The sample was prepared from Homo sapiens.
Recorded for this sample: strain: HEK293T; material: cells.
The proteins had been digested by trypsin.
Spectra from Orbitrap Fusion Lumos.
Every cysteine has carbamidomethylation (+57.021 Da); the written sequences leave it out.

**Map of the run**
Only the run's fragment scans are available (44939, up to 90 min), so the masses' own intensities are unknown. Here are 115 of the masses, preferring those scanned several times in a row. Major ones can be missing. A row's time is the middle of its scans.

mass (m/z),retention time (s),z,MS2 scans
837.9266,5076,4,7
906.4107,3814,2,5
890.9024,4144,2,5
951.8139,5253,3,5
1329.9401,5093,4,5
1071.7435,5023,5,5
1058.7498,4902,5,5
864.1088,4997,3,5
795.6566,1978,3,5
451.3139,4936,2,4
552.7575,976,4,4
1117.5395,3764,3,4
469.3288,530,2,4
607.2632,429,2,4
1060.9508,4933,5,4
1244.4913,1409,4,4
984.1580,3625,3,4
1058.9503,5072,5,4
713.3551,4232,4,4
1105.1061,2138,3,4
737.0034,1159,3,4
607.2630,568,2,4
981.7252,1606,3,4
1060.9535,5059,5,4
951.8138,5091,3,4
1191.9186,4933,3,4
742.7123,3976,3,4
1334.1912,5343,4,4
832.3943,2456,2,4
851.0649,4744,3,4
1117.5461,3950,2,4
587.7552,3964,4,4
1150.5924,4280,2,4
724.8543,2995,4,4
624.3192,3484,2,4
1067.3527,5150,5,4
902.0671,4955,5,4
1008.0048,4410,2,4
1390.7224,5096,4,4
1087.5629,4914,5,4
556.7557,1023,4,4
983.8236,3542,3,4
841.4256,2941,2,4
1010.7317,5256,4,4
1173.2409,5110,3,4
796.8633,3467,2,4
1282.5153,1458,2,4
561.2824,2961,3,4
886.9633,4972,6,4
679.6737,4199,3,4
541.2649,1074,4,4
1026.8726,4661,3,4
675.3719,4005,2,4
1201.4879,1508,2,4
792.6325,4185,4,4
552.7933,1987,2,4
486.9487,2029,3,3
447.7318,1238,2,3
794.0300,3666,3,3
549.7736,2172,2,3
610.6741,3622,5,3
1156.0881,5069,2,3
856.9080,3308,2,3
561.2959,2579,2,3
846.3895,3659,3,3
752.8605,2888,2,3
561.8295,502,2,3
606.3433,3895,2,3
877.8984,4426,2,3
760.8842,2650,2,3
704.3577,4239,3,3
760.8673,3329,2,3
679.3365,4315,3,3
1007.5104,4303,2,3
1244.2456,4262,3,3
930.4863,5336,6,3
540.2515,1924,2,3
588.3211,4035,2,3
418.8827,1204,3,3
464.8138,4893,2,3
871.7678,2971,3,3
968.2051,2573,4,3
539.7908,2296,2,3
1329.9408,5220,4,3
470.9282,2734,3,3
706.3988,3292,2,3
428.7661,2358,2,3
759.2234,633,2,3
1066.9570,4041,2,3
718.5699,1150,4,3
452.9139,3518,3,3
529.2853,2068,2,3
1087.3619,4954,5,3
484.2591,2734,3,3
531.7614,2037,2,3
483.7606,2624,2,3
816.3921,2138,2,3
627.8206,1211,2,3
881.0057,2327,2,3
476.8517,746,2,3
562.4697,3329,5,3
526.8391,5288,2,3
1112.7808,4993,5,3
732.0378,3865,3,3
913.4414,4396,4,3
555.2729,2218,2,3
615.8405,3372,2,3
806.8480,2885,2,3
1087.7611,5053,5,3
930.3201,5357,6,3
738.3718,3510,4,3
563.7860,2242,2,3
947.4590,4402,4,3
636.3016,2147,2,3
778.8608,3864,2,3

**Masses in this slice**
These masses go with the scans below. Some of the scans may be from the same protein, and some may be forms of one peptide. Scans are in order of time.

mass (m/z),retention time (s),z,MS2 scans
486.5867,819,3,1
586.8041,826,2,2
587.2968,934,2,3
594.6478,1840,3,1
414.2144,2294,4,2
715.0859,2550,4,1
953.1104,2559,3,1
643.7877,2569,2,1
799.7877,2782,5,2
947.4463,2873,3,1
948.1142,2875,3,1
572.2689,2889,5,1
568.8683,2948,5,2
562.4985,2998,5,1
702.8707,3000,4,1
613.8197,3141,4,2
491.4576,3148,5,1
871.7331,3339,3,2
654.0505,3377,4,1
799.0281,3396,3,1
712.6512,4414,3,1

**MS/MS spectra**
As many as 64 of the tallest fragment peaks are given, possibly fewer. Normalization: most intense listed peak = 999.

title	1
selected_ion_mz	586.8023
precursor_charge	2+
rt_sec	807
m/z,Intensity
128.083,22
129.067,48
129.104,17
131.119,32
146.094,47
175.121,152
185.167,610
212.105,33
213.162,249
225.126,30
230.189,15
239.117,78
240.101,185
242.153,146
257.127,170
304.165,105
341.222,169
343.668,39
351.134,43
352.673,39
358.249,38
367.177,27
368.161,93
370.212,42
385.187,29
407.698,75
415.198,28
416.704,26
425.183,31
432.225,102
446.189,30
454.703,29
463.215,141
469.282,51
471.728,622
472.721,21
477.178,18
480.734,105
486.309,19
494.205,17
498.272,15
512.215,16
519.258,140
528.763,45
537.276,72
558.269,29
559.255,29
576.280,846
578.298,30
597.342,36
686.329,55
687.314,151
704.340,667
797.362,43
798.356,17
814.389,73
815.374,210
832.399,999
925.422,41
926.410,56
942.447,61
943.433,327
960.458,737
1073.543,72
Ions assigned: {"175.12": "y1", "185.17": "a2", "213.16": "b2", "242.15": "internal LQ", "257.13": "internal QQ", "304.17": "y2", "341.22": "b3", "343.67": "y6-H2O²⁺", "352.67": "y6²⁺", "370.21": "internal LQQ", "385.19": "internal QQQ", "407.70": "y7-H2O²⁺", "415.20": "y3-NH3", "416.70": "y7²⁺", "432.23": "y3", "469.28": "b4", "471.73": "y8-H2O²⁺", "480.73": "y8²⁺", "498.27": "internal LQQQ", "519.26": "y4", "528.76": "y9-NH3²⁺", "537.28": "y9²⁺", "558.27": "y5-H2O", "559.26": "y5-NH3", "576.28": "y5", "578.30": "precursor-NH3²⁺", "597.34": "b5", "686.33": "y6-H2O", "687.31": "y6-NH3", "704.34": "y6", "814.39": "y7-H2O", "815.37": "y7-NH3", "832.40": "y7", "942.45": "y8-H2O", "943.43": "y8-NH3", "960.46": "y8", "1073.54": "y9"}
Best hit: VLQQQGSQER (0.99)

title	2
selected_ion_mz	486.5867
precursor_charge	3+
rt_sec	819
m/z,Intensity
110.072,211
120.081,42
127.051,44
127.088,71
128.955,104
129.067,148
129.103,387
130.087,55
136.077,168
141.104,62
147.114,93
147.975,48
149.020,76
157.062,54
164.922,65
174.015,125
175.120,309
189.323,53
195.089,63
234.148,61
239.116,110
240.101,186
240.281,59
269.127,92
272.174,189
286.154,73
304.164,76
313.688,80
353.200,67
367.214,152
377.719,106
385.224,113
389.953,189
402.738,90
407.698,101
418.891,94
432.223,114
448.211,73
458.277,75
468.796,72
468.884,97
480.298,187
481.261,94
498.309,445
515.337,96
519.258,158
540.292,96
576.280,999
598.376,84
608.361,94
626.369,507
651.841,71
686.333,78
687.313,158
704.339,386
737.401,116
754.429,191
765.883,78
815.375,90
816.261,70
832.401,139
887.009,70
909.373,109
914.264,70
Against scan 1, this peptide measures about 285.15 Da heavier. The peaks in common include scan 1's y1, y2, y3, y4, y5, y6 and y7. Moved by the same mass: that scan's b2 to 498.31 (b4 here), b3 to 626.37 (b5 here), b4 to 754.43 (b6 here).
Ions assigned: {"175.12": "y1", "269.13": "b2-NH3", "286.15": "b2", "304.16": "y2", "313.69": "b5²⁺", "367.21": "b3-H2O", "377.72": "b6²⁺", "385.22": "b3", "407.70": "y7-H2O²⁺", "432.22": "y3", "480.30": "b4-H2O", "498.31": "b4", "519.26": "y4", "576.28": "y5", "598.38": "a5", "608.36": "b5-H2O", "626.37": "b5", "686.33": "y6-H2O", "687.31": "y6-NH3", "704.34": "y6", "737.40": "b6-NH3", "754.43": "b6", "815.38": "y7-NH3", "832.40": "y7"}
Best hit: ERVLQQQGSQER (0.99)

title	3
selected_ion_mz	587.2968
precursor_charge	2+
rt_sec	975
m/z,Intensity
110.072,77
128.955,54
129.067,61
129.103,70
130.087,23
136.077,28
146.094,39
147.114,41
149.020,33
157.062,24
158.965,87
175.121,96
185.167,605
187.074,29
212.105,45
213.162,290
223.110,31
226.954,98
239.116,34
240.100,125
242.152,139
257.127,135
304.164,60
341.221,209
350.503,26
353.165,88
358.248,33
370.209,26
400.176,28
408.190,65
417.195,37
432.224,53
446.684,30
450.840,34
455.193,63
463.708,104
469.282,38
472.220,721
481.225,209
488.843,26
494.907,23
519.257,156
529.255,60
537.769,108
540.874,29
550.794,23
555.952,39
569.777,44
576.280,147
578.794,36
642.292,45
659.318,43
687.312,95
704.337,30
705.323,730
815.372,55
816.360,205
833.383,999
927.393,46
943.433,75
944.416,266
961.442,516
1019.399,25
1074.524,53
Relative to scan 1, the neutral mass is about 0.99 Da heavier. The peaks in common include scan 1's b2, b3, b4, y1, y2, y3, y4 and y5. Moved by the same mass, divided by the ion's charge: scan 1's y6 to 705.32, y6²⁺ to 353.17, y7 to 833.38, y7²⁺ to 417.20, y8 to 961.44.
Ions assigned: {"175.12": "y1", "185.17": "a2", "187.07": "internal Q[+0.9840]G", "213.16": "b2", "242.15": "internal LQ", "257.13": "internal QQ", "304.16": "y2", "341.22": "b3", "353.17": "y6²⁺", "370.21": "internal LQQ", "408.19": "y7-H2O²⁺", "417.20": "y7²⁺", "432.22": "y3", "469.28": "b4", "472.22": "y8-H2O²⁺", "481.23": "y8²⁺", "519.26": "y4", "529.26": "y9-NH3²⁺", "537.77": "y9²⁺", "576.28": "y5", "578.79": "precursor-NH3²⁺", "687.31": "y6-H2O", "705.32": "y6", "815.37": "y7-H2O", "816.36": "y7-NH3", "833.38": "y7", "943.43": "y8-H2O", "944.42": "y8-NH3", "961.44": "y8", "1074.52": "y9"}
Best hit: VLQQQ[+0.9840]GSQER (0.99)

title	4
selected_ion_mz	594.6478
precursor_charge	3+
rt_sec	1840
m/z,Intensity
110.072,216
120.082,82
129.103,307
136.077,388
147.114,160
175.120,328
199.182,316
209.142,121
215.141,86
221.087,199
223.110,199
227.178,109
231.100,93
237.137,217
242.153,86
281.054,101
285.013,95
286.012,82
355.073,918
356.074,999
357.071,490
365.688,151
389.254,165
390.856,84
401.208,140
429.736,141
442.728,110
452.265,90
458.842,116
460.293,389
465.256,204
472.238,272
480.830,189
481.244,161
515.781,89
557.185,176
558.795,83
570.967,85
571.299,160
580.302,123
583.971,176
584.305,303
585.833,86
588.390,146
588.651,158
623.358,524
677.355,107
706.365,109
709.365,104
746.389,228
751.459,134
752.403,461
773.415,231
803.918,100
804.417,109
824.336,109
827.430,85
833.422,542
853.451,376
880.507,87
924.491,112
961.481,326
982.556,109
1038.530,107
Ions assigned: {"110.07": "imm. H", "136.08": "imm. Y", "175.12": "y1", "389.25": "y3", "429.74": "b7²⁺", "460.29": "y4", "465.26": "b8²⁺", "515.78": "b9²⁺", "571.30": "b10-H2O²⁺", "580.30": "b10²⁺", "588.65": "precursor-H2O³⁺", "623.36": "y5", "709.37": "y12²⁺", "752.40": "y6", "804.42": "b14²⁺", "827.43": "y14²⁺", "853.45": "y7", "924.49": "y8", "1038.53": "y9"}
Best hit: KHVHLENATEYATLR (0.99)

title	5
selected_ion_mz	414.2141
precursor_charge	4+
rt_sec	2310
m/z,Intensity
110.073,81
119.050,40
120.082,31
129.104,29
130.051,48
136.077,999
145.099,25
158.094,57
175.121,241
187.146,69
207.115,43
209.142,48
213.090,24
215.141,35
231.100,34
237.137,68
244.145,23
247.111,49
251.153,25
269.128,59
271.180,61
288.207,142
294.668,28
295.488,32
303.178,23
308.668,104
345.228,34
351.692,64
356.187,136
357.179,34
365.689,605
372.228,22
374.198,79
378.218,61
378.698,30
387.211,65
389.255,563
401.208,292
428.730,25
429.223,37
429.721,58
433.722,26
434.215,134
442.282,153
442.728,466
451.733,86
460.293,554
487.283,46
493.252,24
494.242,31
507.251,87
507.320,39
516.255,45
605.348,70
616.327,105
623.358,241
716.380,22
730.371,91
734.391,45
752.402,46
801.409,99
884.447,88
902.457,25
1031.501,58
Against scan 4, the neutral mass is about 128.09 Da lighter. The peaks in common include scan 4's y1, y3, y4, y5 and y6. Shifted by that mass, divided by the ion's charge: that scan's b7²⁺ to 365.69 (b6²⁺ here), b8²⁺ to 401.21 (b7²⁺ here), b9²⁺ to 451.73 (b8²⁺ here), b10²⁺ to 516.26 (b9²⁺ here).
Ions assigned: {"110.07": "imm. H", "136.08": "imm. Y", "158.09": "y1-NH3", "175.12": "y1", "187.15": "internal TL-CO", "209.14": "a2", "213.09": "internal TE-H2O", "215.14": "internal TL", "231.10": "internal TE", "237.14": "b2", "244.15": "b4²⁺", "251.15": "internal HL", "271.18": "y2-NH3", "288.21": "y2", "303.18": "y5-H2O²⁺", "308.67": "b5²⁺", "356.19": "b3-H2O", "357.18": "b6-NH3²⁺", "365.69": "b6²⁺", "372.23": "y3-NH3", "374.20": "b3", "389.26": "y3", "401.21": "b7²⁺", "442.28": "y4-H2O", "442.73": "b8-H2O²⁺", "451.73": "b8²⁺", "460.29": "y4", "487.28": "b4", "494.24": "internal HLEN", "507.25": "b9-H2O²⁺", "516.26": "b9²⁺", "605.35": "y5-H2O", "616.33": "b5", "623.36": "y5", "730.37": "b6", "734.39": "y6-H2O", "752.40": "y6", "801.41": "b7", "884.45": "b8-H2O", "902.46": "b8", "1031.50": "b9"}
Best hit: HVHLENATEYATLR (0.99)

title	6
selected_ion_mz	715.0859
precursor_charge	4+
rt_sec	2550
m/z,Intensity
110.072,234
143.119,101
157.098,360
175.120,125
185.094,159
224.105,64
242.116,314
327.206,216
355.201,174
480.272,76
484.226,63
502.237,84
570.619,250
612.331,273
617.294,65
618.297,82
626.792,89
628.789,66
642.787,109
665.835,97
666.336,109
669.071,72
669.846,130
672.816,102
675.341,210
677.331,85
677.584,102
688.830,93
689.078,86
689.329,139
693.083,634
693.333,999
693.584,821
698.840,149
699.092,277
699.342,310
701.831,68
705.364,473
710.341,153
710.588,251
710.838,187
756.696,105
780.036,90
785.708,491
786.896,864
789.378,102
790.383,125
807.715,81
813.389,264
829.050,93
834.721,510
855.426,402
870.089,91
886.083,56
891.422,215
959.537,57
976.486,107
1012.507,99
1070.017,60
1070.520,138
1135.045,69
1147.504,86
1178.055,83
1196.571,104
Ions assigned: {"110.07": "imm. H", "157.10": "a2", "175.12": "y1", "185.09": "b2", "224.11": "b3-H2O", "242.12": "b3", "327.21": "a4", "355.20": "b4", "480.27": "y4", "484.23": "b5-H2O", "502.24": "b5", "570.62": "y14³⁺", "612.33": "y10²⁺", "642.79": "b12²⁺", "669.85": "y11²⁺", "675.34": "y17³⁺", "693.08": "y24⁴⁺", "693.33": "y24⁴⁺ M+1", "693.58": "y24⁴⁺ M+2", "698.84": "precursor-CH4SO⁴⁺", "699.09": "precursor-CH4SO⁴⁺ M+1", "699.34": "precursor-CH4SO⁴⁺ M+2", "705.36": "y12²⁺", "710.34": "precursor-H2O⁴⁺", "710.59": "precursor-NH3⁴⁺", "710.84": "precursor-NH3⁴⁺ M+1", "756.70": "y19³⁺", "785.71": "y20³⁺", "786.90": "y13²⁺", "834.72": "y21³⁺", "855.43": "y14²⁺", "891.42": "y23³⁺", "1012.51": "y17²⁺", "1070.02": "y18²⁺", "1070.52": "y18²⁺ M+1", "1147.50": "b11", "1178.06": "y20²⁺"}
Best hit: SPGLM[+15.9949]SEDSNLHYADIQVCSRPHAR isolated at M+1 (0.99)

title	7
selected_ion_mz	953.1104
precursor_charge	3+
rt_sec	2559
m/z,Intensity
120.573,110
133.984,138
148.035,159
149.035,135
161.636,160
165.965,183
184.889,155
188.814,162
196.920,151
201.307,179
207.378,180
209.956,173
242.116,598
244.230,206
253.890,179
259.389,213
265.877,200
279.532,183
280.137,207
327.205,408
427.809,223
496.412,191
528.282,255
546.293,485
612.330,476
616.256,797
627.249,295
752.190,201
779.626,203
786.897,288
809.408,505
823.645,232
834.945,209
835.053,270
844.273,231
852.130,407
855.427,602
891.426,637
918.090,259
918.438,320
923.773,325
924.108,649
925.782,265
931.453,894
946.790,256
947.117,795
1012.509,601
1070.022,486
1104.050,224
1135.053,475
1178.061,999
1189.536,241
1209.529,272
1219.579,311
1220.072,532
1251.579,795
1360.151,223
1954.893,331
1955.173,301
Ions assigned: {"242.12": "b3", "612.33": "y10²⁺", "786.90": "y13²⁺", "855.43": "y14²⁺", "891.43": "y23³⁺", "923.77": "y24³⁺", "924.11": "y24³⁺ M+1", "931.45": "precursor-CH4SO³⁺", "946.79": "precursor-H2O³⁺", "947.12": "precursor-NH3³⁺", "1012.51": "y17²⁺", "1070.02": "y18²⁺", "1178.06": "y20²⁺", "1219.58": "y21-CH4SO²⁺", "1220.07": "y21-CH4SO²⁺ M+1", "1251.58": "y21²⁺"}
Best hit: SPGLM[+15.9949]SEDSNLHYADIQVCSRPHAR isolated at M+1 (0.90)

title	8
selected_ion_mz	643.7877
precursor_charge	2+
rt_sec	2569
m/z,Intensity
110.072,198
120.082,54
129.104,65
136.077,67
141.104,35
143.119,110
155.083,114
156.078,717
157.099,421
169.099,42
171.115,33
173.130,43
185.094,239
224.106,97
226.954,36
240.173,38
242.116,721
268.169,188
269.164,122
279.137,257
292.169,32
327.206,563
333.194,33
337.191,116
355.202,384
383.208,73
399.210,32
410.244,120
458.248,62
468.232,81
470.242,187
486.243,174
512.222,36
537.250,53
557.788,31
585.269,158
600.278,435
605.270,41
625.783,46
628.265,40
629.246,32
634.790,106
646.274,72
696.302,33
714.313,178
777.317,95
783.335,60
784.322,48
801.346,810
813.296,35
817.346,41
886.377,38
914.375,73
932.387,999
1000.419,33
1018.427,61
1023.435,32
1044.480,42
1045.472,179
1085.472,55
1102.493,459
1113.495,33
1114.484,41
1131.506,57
Ions assigned: {"110.07": "imm. H", "143.12": "internal GL-CO", "155.08": "internal PG", "156.08": "y1", "157.10": "a2", "171.12": "internal GL", "185.09": "b2", "224.11": "b3-H2O", "242.12": "b3", "268.17": "internal PGL", "269.16": "y2", "327.21": "a4", "337.19": "b4-H2O", "355.20": "b4", "383.21": "y3", "399.21": "internal PGLM", "458.25": "a5", "468.23": "b5-H2O", "470.24": "y4", "486.24": "b5", "585.27": "y5", "600.28": "y11²⁺", "634.79": "precursor-H2O²⁺", "696.30": "y6-H2O", "714.31": "y6", "783.34": "y7-H2O", "784.32": "y7-NH3", "801.35": "y7", "817.35": "b8", "886.38": "b9-H2O", "914.38": "y8-H2O", "932.39": "y8", "1000.42": "b10-H2O", "1018.43": "b10", "1045.47": "y9", "1085.47": "y10-NH3", "1102.49": "y10", "1113.50": "b11-H2O", "1114.48": "b11-NH3", "1131.51": "b11"}
Best hit: SPGLMSEDSNLH (0.99)

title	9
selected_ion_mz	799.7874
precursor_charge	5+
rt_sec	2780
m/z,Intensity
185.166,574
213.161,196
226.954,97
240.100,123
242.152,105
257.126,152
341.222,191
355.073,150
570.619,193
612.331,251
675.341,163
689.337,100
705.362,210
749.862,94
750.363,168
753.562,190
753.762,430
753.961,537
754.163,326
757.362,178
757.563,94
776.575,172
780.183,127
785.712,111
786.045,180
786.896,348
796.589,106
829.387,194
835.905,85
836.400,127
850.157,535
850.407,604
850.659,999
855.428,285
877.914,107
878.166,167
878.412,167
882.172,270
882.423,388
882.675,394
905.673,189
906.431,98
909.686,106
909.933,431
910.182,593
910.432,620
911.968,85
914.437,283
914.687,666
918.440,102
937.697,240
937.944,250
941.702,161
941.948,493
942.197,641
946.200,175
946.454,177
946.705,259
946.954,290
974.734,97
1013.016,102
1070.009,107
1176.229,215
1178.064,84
Ions assigned: {"185.17": "a2", "213.16": "b2", "341.22": "b3", "570.62": "y14³⁺", "612.33": "y10²⁺", "675.34": "y17³⁺", "705.36": "y12²⁺", "785.71": "y20³⁺", "786.05": "y20³⁺ M+1", "786.90": "y13²⁺", "829.39": "y21³⁺", "855.43": "y14²⁺", "911.97": "y15²⁺", "918.44": "y24³⁺", "1178.06": "y20²⁺"}
Best hit: VLQQQGSQERSPGLMSEDSNLHYADIQVCSRPHAR isolated at M+1 (0.90)

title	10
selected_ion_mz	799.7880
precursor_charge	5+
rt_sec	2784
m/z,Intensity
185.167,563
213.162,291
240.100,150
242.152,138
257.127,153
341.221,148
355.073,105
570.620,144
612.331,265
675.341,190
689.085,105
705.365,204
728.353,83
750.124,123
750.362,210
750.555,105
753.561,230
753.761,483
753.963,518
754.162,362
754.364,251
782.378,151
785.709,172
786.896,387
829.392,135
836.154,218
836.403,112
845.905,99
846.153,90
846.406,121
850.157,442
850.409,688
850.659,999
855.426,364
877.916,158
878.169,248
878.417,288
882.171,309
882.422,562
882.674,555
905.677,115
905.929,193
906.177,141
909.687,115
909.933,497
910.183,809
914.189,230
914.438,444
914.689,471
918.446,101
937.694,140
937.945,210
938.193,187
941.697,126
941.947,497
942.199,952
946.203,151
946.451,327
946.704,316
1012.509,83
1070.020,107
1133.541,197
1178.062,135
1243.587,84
Ions assigned: {"185.17": "a2", "213.16": "b2", "341.22": "b3", "570.62": "y14³⁺", "612.33": "y10²⁺", "675.34": "y17³⁺", "705.37": "y12²⁺", "785.71": "y20³⁺", "786.90": "y13²⁺", "829.39": "y21³⁺", "855.43": "y14²⁺", "918.45": "y24³⁺", "1012.51": "y17²⁺", "1070.02": "y18²⁺", "1178.06": "y20²⁺", "1243.59": "y21²⁺"}
Best hit: VLQQQGSQERSPGLMSEDSNLHYADIQVCSRPHAR isolated at M+1 (0.90)

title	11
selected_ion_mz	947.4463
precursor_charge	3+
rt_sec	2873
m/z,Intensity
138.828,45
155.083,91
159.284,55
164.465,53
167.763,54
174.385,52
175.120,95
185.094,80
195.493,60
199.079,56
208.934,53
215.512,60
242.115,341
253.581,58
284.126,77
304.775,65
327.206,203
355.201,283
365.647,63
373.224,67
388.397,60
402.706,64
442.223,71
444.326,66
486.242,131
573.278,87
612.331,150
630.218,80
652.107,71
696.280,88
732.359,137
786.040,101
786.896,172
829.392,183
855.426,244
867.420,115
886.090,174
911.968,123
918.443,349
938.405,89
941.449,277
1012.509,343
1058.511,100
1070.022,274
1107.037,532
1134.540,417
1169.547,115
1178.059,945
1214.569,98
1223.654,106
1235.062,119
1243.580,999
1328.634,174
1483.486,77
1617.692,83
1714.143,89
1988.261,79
Compared with scan 8, this peptide measures about 1553.76 Da heavier. Shared peaks include that scan's b2, b3, b4 and b5.
Ions assigned: {"155.08": "internal PG", "175.12": "y1", "185.09": "b2", "242.12": "b3", "327.21": "a4", "355.20": "b4", "442.22": "y7²⁺", "486.24": "b5", "573.28": "b6", "612.33": "y10²⁺", "786.90": "y13²⁺", "855.43": "y14²⁺", "886.09": "y23³⁺", "911.97": "y15²⁺", "918.44": "y24³⁺", "941.45": "precursor-H2O³⁺", "1012.51": "y17²⁺", "1070.02": "y18²⁺", "1134.54": "y19²⁺", "1169.55": "y20-NH3²⁺", "1178.06": "y20²⁺", "1223.65": "y10", "1235.06": "y21-NH3²⁺", "1243.58": "y21²⁺", "1328.63": "y23²⁺", "1617.69": "b15"}
Best hit: SPGLMSEDSNLHYADIQVCSRPHAR (0.99)

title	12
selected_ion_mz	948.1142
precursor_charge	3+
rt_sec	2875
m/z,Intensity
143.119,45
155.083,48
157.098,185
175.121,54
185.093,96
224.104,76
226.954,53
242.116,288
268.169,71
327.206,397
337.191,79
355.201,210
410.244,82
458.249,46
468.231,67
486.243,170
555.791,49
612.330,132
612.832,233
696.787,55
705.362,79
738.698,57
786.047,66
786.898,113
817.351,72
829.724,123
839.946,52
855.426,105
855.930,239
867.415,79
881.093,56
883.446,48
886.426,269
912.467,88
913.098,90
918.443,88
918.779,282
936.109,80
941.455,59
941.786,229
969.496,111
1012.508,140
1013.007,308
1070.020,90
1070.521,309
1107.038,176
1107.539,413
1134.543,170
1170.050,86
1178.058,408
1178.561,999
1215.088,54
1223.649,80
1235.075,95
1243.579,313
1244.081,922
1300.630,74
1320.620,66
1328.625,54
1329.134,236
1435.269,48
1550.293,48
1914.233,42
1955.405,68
Ions assigned: {"157.10": "a2", "175.12": "y1", "185.09": "b2", "224.10": "b3-H2O", "242.12": "b3", "268.17": "internal PGL", "327.21": "a4", "337.19": "b4-H2O", "355.20": "b4", "458.25": "a5", "468.23": "b5-H2O", "486.24": "b5", "555.79": "y9²⁺", "612.33": "y10²⁺", "612.83": "y10²⁺ M+1", "705.36": "y12²⁺", "786.90": "y13²⁺", "817.35": "b8", "855.43": "y14²⁺", "855.93": "y14²⁺ M+1", "883.45": "y7", "918.44": "y24³⁺", "918.78": "y24³⁺ M+1", "941.46": "precursor-H2O³⁺", "941.79": "precursor-NH3³⁺", "1012.51": "y17²⁺", "1013.01": "y17²⁺ M+1", "1070.02": "y18²⁺", "1070.52": "y18²⁺ M+1", "1134.54": "y19²⁺", "1178.06": "y20²⁺", "1178.56": "y20²⁺ M+1", "1223.65": "y10", "1235.08": "y21-NH3²⁺", "1243.58": "y21²⁺", "1244.08": "y21²⁺ M+1", "1328.63": "y23²⁺", "1329.13": "y23²⁺ M+1"}
Best hit: SPGLMSEDSNLHYADIQVCSRPHAR isolated at M+2 (0.99)

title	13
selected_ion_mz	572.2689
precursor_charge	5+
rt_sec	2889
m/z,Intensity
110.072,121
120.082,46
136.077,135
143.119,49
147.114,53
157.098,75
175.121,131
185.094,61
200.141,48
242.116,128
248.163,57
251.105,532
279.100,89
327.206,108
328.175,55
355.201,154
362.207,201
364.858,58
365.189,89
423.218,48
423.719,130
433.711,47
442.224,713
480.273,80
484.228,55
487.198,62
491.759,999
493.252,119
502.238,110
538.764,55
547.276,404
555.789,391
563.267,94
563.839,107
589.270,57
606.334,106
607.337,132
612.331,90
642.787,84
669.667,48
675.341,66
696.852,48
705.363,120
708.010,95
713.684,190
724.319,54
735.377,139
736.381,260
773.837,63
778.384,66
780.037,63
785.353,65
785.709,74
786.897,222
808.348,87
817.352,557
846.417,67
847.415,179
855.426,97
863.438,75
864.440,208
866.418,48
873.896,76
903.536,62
Ions assigned: {"110.07": "imm. H", "136.08": "imm. Y", "157.10": "a2", "175.12": "y1", "185.09": "b2", "242.12": "b3", "327.21": "a4", "328.18": "y8³⁺", "355.20": "b4", "362.21": "y6²⁺", "433.71": "y7-NH3²⁺", "442.22": "y7²⁺", "480.27": "y4", "484.23": "b5-H2O", "487.20": "internal HYAD", "491.76": "y8²⁺", "502.24": "b5", "547.28": "y9-NH3²⁺", "555.79": "y9²⁺", "589.27": "b6", "612.33": "y10²⁺", "642.79": "b12²⁺", "675.34": "y17³⁺", "696.85": "y12-NH3²⁺", "705.36": "y12²⁺", "713.68": "y18³⁺", "724.32": "b13²⁺", "778.38": "y13-NH3²⁺", "785.71": "y20³⁺", "786.90": "y13²⁺", "808.35": "b15-H2O²⁺", "817.35": "b15²⁺", "846.42": "y14-H2O²⁺", "855.43": "y14²⁺", "866.42": "y7-NH3", "873.90": "b16²⁺"}
Best hit: SPGLM[+15.9949]SEDSNLHYADIQVCSRPHAR isolated at M+1 (0.99)

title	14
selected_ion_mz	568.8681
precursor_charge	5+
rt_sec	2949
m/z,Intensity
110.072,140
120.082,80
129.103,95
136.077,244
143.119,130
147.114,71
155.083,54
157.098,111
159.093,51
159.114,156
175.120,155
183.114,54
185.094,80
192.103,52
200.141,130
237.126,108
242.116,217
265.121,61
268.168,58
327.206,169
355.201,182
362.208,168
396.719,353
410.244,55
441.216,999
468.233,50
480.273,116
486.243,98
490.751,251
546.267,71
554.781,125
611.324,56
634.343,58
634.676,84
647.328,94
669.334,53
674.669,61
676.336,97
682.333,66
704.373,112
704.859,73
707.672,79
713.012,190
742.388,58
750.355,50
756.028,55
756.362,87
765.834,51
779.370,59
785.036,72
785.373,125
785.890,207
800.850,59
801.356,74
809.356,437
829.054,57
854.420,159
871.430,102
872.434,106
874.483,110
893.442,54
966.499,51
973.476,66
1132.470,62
Same neutral mass as scan 11, at another charge. Recurring here: that scan's b2, b3, b4, b5 and y1.
Ions assigned: {"110.07": "imm. H", "136.08": "imm. Y", "157.10": "a2", "175.12": "y1", "185.09": "b2", "242.12": "b3", "268.17": "internal PGL", "327.21": "a4", "355.20": "b4", "362.21": "y6²⁺", "468.23": "b5-H2O", "480.27": "y4", "486.24": "b5", "809.36": "b15²⁺"}
Best hit: SPGLMSEDSNLHYADIQVCSRPHAR (0.90)

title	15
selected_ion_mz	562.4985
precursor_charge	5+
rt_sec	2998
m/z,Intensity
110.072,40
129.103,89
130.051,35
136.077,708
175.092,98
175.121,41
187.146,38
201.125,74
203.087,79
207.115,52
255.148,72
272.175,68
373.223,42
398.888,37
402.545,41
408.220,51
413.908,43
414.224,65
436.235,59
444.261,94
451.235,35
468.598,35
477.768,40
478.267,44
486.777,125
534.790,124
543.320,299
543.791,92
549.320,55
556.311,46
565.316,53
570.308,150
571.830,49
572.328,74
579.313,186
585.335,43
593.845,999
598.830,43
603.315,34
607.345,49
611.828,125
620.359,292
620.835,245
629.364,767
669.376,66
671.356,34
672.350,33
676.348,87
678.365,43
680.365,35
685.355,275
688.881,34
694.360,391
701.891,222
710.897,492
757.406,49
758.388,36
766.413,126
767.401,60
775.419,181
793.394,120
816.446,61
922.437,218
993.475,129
Ions assigned: {"110.07": "imm. H", "136.08": "imm. Y", "175.12": "y1", "201.13": "a2", "255.15": "y2-NH3", "272.18": "y2", "373.22": "y3", "444.26": "y4", "477.77": "b8-H2O²⁺", "478.27": "y8-NH3²⁺", "486.78": "y8²⁺", "534.79": "b9-H2O²⁺", "543.32": "y9²⁺", "543.79": "b9²⁺", "570.31": "b10-H2O²⁺", "579.31": "b10²⁺", "585.34": "y10-NH3²⁺", "593.85": "y10²⁺", "620.36": "y11-H2O²⁺", "620.84": "b11-H2O²⁺", "629.36": "y11²⁺", "669.38": "y6", "685.36": "b12-H2O²⁺", "694.36": "b12²⁺", "701.89": "y12-H2O²⁺", "710.90": "y12²⁺", "766.41": "y13-H2O²⁺", "775.42": "y13²⁺", "816.45": "y7"}
Best hit: EVKHVHLENATEYATLRFPQATPR isolated at M+1 (0.99)

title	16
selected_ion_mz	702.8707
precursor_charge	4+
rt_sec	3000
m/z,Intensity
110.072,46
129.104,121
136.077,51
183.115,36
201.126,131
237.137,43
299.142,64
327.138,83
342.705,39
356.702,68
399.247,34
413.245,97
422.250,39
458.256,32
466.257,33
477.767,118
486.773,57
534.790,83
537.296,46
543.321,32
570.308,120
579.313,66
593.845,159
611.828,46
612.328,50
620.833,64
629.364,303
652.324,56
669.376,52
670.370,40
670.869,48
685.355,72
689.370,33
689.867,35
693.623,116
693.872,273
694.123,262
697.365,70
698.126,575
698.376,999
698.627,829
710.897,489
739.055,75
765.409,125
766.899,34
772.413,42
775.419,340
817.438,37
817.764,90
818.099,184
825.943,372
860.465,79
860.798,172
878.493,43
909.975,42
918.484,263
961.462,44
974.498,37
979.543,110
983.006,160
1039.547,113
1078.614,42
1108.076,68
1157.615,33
Ions assigned: {"110.07": "imm. H", "136.08": "imm. Y", "201.13": "a2", "237.14": "internal HV", "356.70": "b6-H2O²⁺", "413.25": "b7-H2O²⁺", "422.25": "b7²⁺", "477.77": "b8-H2O²⁺", "486.77": "b8²⁺", "534.79": "b9-H2O²⁺", "543.32": "y9²⁺", "570.31": "b10-H2O²⁺", "579.31": "b10²⁺", "593.85": "y10²⁺", "620.83": "b11-H2O²⁺", "629.36": "y11²⁺", "669.38": "y6", "670.37": "y23⁴⁺", "685.36": "b12-H2O²⁺", "698.13": "precursor-H2O⁴⁺", "698.38": "precursor-NH3⁴⁺", "698.63": "precursor-NH3⁴⁺ M+1", "710.90": "y12²⁺", "739.06": "y19³⁺", "766.90": "y13-NH3²⁺", "775.42": "y13²⁺", "817.76": "y21³⁺", "818.10": "y21³⁺ M+1", "825.94": "y14²⁺", "860.47": "y22³⁺", "860.80": "y22³⁺ M+1", "909.98": "y16-NH3²⁺", "918.48": "b16²⁺", "974.50": "y17-NH3²⁺", "983.01": "y17²⁺", "1039.55": "y18²⁺", "1108.08": "y19²⁺", "1157.62": "b10"}
Best hit: EVKHVHLENATEYATLRFPQATPR isolated at M+1 (0.99)

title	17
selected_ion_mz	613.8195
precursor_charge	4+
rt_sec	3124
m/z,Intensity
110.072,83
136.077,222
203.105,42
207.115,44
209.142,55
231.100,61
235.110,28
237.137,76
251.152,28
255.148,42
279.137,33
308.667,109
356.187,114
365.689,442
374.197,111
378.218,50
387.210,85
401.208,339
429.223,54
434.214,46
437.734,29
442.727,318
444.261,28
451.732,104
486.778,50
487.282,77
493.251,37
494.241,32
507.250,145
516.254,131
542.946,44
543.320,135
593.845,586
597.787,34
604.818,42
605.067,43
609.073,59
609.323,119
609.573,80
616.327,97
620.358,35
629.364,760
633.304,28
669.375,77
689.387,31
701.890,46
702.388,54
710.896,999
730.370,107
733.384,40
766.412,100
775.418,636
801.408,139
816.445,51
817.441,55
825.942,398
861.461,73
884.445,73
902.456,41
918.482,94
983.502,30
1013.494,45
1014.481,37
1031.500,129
Ions assigned: {"110.07": "imm. H", "136.08": "imm. Y", "203.11": "internal TE-CO", "207.12": "internal YA-CO", "209.14": "a2", "231.10": "internal TE", "235.11": "internal YA", "237.14": "b2", "251.15": "internal HL", "255.15": "y2-NH3", "308.67": "b5²⁺", "356.19": "b3-H2O", "365.69": "b6²⁺", "374.20": "b3", "401.21": "b7²⁺", "442.73": "b8-H2O²⁺", "444.26": "y4", "451.73": "b8²⁺", "486.78": "y8²⁺", "487.28": "b4", "494.24": "internal HLEN", "507.25": "b9-H2O²⁺", "516.25": "b9²⁺", "543.32": "y9²⁺", "593.85": "y10²⁺", "597.79": "b10²⁺", "609.07": "precursor-H2O⁴⁺", "609.32": "precursor-NH3⁴⁺", "609.57": "precursor-NH3⁴⁺ M+1", "616.33": "b5", "620.36": "y11-H2O²⁺", "629.36": "y11²⁺", "633.30": "b11²⁺", "669.38": "y6", "701.89": "y12-H2O²⁺", "702.39": "y12-NH3²⁺", "710.90": "y12²⁺", "730.37": "b6", "766.41": "y13-H2O²⁺", "775.42": "y13²⁺", "801.41": "b7", "816.45": "y7", "817.44": "y7 M+1", "825.94": "y14²⁺", "861.46": "y15²⁺", "884.45": "b8-H2O", "902.46": "b8", "918.48": "y16²⁺", "1013.49": "b9-H2O", "1014.48": "b9-NH3", "1031.50": "b9"}
Best hit: HVHLENATEYATLRFPQATPR isolated at M+1 (0.99)

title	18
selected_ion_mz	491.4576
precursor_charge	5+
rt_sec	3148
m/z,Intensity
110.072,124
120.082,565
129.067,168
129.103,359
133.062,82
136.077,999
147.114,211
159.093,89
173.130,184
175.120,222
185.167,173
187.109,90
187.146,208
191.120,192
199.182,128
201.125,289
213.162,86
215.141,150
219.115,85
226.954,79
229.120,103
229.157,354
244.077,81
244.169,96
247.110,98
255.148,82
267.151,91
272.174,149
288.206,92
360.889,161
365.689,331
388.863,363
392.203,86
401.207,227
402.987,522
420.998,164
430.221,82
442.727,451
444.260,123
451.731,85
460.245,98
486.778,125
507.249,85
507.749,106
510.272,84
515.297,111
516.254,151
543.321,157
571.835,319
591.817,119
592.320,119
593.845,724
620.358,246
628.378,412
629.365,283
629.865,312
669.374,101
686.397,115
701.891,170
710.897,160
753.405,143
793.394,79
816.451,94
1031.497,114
Ions assigned: {"110.07": "imm. H", "120.08": "imm. F", "136.08": "imm. Y", "175.12": "y1", "187.15": "internal TL-CO", "215.14": "internal TL", "255.15": "y2-NH3", "272.17": "y2", "365.69": "b6²⁺", "392.20": "b7-H2O²⁺", "401.21": "b7²⁺", "442.73": "b8-H2O²⁺", "444.26": "y4", "451.73": "b8²⁺", "486.78": "y8²⁺", "507.25": "b9-H2O²⁺", "507.75": "b9-H2O²⁺ M+1", "516.25": "b9²⁺", "543.32": "y9²⁺", "593.85": "y10²⁺", "620.36": "y11-H2O²⁺", "629.37": "y11²⁺", "629.87": "y11²⁺ M+1", "669.37": "y6", "701.89": "y12-H2O²⁺", "710.90": "y12²⁺", "816.45": "y7", "1031.50": "b9"}
Best hit: HVHLENATEYATLRFPQATPR isolated at M+2 (0.99)

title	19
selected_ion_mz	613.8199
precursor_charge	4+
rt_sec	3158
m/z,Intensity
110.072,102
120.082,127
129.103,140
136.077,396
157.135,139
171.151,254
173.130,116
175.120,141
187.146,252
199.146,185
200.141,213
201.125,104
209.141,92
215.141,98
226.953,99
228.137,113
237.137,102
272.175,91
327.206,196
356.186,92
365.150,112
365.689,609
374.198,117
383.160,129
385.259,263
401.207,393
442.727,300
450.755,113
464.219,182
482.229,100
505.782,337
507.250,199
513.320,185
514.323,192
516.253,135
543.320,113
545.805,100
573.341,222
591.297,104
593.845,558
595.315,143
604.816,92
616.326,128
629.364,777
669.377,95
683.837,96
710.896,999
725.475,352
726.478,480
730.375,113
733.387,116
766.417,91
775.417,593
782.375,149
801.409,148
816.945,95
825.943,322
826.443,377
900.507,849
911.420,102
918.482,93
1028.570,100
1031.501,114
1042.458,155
Ions assigned: {"110.07": "imm. H", "120.08": "imm. F", "136.08": "imm. Y", "175.12": "y1", "187.15": "internal TL-CO", "209.14": "a2", "215.14": "internal TL", "237.14": "b2", "272.18": "y2", "356.19": "b3-H2O", "365.69": "b6²⁺", "374.20": "b3", "401.21": "b7²⁺", "442.73": "b8-H2O²⁺", "507.25": "b9-H2O²⁺", "514.32": "internal LRFP", "516.25": "b9²⁺", "543.32": "y9²⁺", "593.85": "y10²⁺", "616.33": "b5", "629.36": "y11²⁺", "669.38": "y6", "683.84": "b12²⁺", "710.90": "y12²⁺", "730.38": "b6", "766.42": "y13-H2O²⁺", "775.42": "y13²⁺", "801.41": "b7", "825.94": "y14²⁺", "826.44": "y14²⁺ M+1", "918.48": "y16²⁺", "1031.50": "b9"}
Best hit: HVHLENATEYATLRFPQATPR isolated at M+1 (0.99)

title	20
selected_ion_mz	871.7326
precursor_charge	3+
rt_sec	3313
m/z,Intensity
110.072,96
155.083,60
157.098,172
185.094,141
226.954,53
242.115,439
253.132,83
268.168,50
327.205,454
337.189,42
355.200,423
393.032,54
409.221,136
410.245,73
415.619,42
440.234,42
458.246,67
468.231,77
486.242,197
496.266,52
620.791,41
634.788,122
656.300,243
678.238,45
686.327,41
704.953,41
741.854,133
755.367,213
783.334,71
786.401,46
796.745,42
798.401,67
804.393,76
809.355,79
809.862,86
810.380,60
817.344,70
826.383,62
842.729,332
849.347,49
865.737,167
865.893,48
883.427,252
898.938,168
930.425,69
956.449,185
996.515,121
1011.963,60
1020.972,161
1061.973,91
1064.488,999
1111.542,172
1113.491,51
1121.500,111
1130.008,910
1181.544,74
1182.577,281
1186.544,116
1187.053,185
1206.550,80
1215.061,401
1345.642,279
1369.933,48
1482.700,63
Compared with scan 14, the neutral mass is about 227.13 Da lighter. Recurring here: scan 14's b2, b3, b4, b5 and b15²⁺.
Ions assigned: {"110.07": "imm. H", "155.08": "internal PG", "157.10": "a2", "185.09": "b2", "242.12": "b3", "253.13": "y2", "268.17": "internal PGL", "327.21": "a4", "337.19": "b4-H2O", "355.20": "b4", "458.25": "a5", "468.23": "b5-H2O", "486.24": "b5", "496.27": "y4", "634.79": "b12²⁺", "656.30": "y5", "741.85": "y12²⁺", "755.37": "y6", "798.40": "y13²⁺", "809.36": "b15²⁺", "809.86": "b15²⁺ M+1", "810.38": "y21³⁺", "817.34": "b8", "842.73": "y22³⁺", "865.74": "precursor-H2O³⁺", "865.89": "b16²⁺", "883.43": "y7", "898.94": "y15²⁺", "956.45": "y16²⁺", "996.52": "y8", "1011.96": "y17-H2O²⁺", "1020.97": "y17²⁺", "1064.49": "y18²⁺", "1111.54": "y9", "1113.49": "b11-H2O", "1121.50": "y19-NH3²⁺", "1130.01": "y19²⁺", "1182.58": "y10", "1186.54": "y20²⁺", "1187.05": "y20²⁺ M+1", "1206.55": "y21-NH3²⁺", "1215.06": "y21²⁺", "1345.64": "y11", "1482.70": "y12"}
Best hit: SPGLMSEDSNLHYADIQVCSRPH (0.99)

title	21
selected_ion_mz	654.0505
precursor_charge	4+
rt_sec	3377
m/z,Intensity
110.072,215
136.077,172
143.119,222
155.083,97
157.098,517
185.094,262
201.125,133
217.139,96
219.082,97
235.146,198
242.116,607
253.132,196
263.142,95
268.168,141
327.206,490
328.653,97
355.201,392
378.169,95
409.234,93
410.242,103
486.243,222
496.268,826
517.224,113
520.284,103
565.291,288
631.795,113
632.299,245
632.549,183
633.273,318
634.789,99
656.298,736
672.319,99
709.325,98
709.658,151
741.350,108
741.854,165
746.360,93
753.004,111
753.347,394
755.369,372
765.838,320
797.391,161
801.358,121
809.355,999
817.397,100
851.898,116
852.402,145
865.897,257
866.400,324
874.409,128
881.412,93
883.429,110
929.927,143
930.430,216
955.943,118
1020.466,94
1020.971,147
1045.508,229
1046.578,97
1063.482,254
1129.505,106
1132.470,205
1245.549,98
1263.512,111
The same neutral mass as scan 20, in a different charge state. The peaks in common include that scan's b16²⁺, y2, y4, y5, y6, y7, y12²⁺ and y17²⁺.
Ions assigned: {"110.07": "imm. H", "136.08": "imm. Y", "155.08": "internal PG", "157.10": "a2", "185.09": "b2", "219.08": "internal MS", "242.12": "b3", "253.13": "y2", "268.17": "internal PGL", "327.21": "a4", "328.65": "y5²⁺", "355.20": "b4", "409.23": "y3", "486.24": "b5", "496.27": "y4", "632.30": "y22⁴⁺", "632.55": "y22⁴⁺ M+1", "634.79": "b12²⁺", "656.30": "y5", "741.85": "y12²⁺", "755.37": "y6", "809.36": "b15²⁺", "865.90": "b16²⁺", "866.40": "y7-NH3", "883.43": "y7", "929.93": "b17²⁺", "930.43": "b17²⁺ M+1", "1020.97": "y17²⁺"}
Best hit: SPGLMSEDSNLHYADIQVCSRPH (0.99)

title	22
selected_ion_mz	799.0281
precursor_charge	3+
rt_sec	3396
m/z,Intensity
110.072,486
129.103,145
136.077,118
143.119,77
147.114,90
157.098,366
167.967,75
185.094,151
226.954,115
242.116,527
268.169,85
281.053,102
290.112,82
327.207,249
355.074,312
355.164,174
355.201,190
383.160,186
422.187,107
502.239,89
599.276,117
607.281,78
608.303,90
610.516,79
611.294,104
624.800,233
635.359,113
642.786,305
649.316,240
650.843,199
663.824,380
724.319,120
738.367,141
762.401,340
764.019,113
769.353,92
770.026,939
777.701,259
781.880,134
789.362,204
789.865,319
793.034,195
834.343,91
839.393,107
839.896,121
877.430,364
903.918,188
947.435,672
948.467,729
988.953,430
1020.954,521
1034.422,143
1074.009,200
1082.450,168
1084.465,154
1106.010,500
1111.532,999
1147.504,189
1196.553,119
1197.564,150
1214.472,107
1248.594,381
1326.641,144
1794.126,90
Compared with scan 21, the neutral mass is about 218.11 Da lighter. The peaks in common include scan 21's b2, b3 and b4.
Ions assigned: {"110.07": "imm. H", "136.08": "imm. Y", "157.10": "a2", "185.09": "b2", "242.12": "b3", "268.17": "internal PGL", "327.21": "a4", "355.20": "b4", "422.19": "y3", "502.24": "b5", "624.80": "y10²⁺", "642.79": "b12²⁺", "649.32": "y5", "724.32": "b13²⁺", "738.37": "y12²⁺", "762.40": "y6", "770.03": "y20³⁺", "777.70": "precursor-CH4SO³⁺", "781.88": "y13²⁺", "793.03": "precursor-H2O³⁺", "839.39": "y14²⁺", "839.90": "y14²⁺ M+1", "877.43": "y7", "903.92": "y15²⁺", "947.44": "y16²⁺", "948.47": "y8", "988.95": "y17-CH4SO²⁺", "1020.95": "y17²⁺", "1034.42": "b10", "1074.01": "y19-CH4SO²⁺", "1106.01": "y19²⁺", "1111.53": "y9", "1147.50": "b11", "1248.59": "y10"}
Best hit: SPGLM[+15.9949]SEDSNLHYADIQVCSR (0.99)

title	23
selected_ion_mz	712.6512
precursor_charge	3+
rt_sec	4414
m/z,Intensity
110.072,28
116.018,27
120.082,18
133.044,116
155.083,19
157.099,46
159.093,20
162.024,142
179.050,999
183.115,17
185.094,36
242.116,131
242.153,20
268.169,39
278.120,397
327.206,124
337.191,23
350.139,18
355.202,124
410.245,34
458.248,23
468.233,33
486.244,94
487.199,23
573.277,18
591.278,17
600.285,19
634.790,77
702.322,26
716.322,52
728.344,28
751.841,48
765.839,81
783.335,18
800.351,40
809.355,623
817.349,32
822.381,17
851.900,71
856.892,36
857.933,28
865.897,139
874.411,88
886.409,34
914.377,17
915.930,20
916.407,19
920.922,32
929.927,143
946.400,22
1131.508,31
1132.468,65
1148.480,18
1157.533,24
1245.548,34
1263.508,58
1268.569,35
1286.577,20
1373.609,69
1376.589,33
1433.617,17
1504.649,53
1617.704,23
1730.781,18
Relative to scan 21, this peptide measures about 477.24 Da lighter. Shared peaks include that scan's b2, b3, b4, b5, b12²⁺, b15²⁺, b16²⁺ and b17²⁺. Shifted by that mass: scan 21's y5 to 179.05 (y1 here), y6 to 278.12 (y2 here).
Ions assigned: {"110.07": "imm. H", "133.04": "imm. C(cam)", "155.08": "internal PG", "157.10": "a2", "179.05": "y1", "185.09": "b2", "242.12": "b3", "242.15": "internal IQ", "268.17": "internal PGL", "278.12": "y2", "327.21": "a4", "337.19": "b4-H2O", "350.14": "internal YAD", "355.20": "b4", "458.25": "a5", "468.23": "b5-H2O", "486.24": "b5", "487.20": "internal HYAD", "573.28": "b6", "634.79": "b12²⁺", "702.32": "b7", "716.32": "b13²⁺", "751.84": "b14²⁺", "800.35": "b15-H2O²⁺", "809.36": "b15²⁺", "817.35": "b8", "856.89": "b16-H2O²⁺", "865.90": "b16²⁺", "920.92": "b17-H2O²⁺", "929.93": "b17²⁺", "1131.51": "b11", "1268.57": "b12", "1617.70": "b15", "1730.78": "b16"}
Best hit: SPGLMSEDSNLHYADIQVC (0.99)

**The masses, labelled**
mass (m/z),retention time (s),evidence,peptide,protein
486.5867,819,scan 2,ERVLQQQGSQER,C11orf52
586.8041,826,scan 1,VLQQQGSQER,C11orf52
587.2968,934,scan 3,VLQQQ[+0.9840]GSQER,C11orf52
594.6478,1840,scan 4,KHVHLENATEYATLR,C11orf52
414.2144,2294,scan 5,HVHLENATEYATLR,C11orf52
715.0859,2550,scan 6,SPGLM[+15.9949]SEDSNLHYADIQVCSRPHAR isolated at M+1,C11orf52
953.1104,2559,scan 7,SPGLM[+15.9949]SEDSNLHYADIQVCSRPHAR isolated at M+1,C11orf52
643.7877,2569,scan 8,SPGLMSEDSNLH,C11orf52
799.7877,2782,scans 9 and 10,VLQQQGSQERSPGLMSEDSNLHYADIQVCSRPHAR isolated at M+1,C11orf52
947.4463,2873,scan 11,SPGLMSEDSNLHYADIQVCSRPHAR,C11orf52
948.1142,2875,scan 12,SPGLMSEDSNLHYADIQVCSRPHAR isolated at M+2,C11orf52
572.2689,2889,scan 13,SPGLM[+15.9949]SEDSNLHYADIQVCSRPHAR isolated at M+1,C11orf52
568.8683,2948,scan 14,SPGLMSEDSNLHYADIQVCSRPHAR,C11orf52
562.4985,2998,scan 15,EVKHVHLENATEYATLRFPQATPR isolated at M+1,C11orf52
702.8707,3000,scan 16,EVKHVHLENATEYATLRFPQATPR isolated at M+1,C11orf52
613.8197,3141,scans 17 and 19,HVHLENATEYATLRFPQATPR isolated at M+1,C11orf52
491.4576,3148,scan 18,HVHLENATEYATLRFPQATPR isolated at M+2,C11orf52
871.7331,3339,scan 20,SPGLMSEDSNLHYADIQVCSRPH,C11orf52
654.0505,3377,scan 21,SPGLMSEDSNLHYADIQVCSRPH,C11orf52
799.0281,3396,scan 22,SPGLM[+15.9949]SEDSNLHYADIQVCSR,C11orf52
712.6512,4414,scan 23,SPGLMSEDSNLHYADIQVC,C11orf52

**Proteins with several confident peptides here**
- Scans 1, 2, 3, 4, 5, 6, 7, 8, 9, 10, 11, 12, 13, 14, 15, 16, 17, 18, 19, 20, 21, 22 and 23: 12 peptides of Uncharacterized protein C11orf52 (C11orf52, Q96A22). These scans cover residues 54-114 of its 123 residues.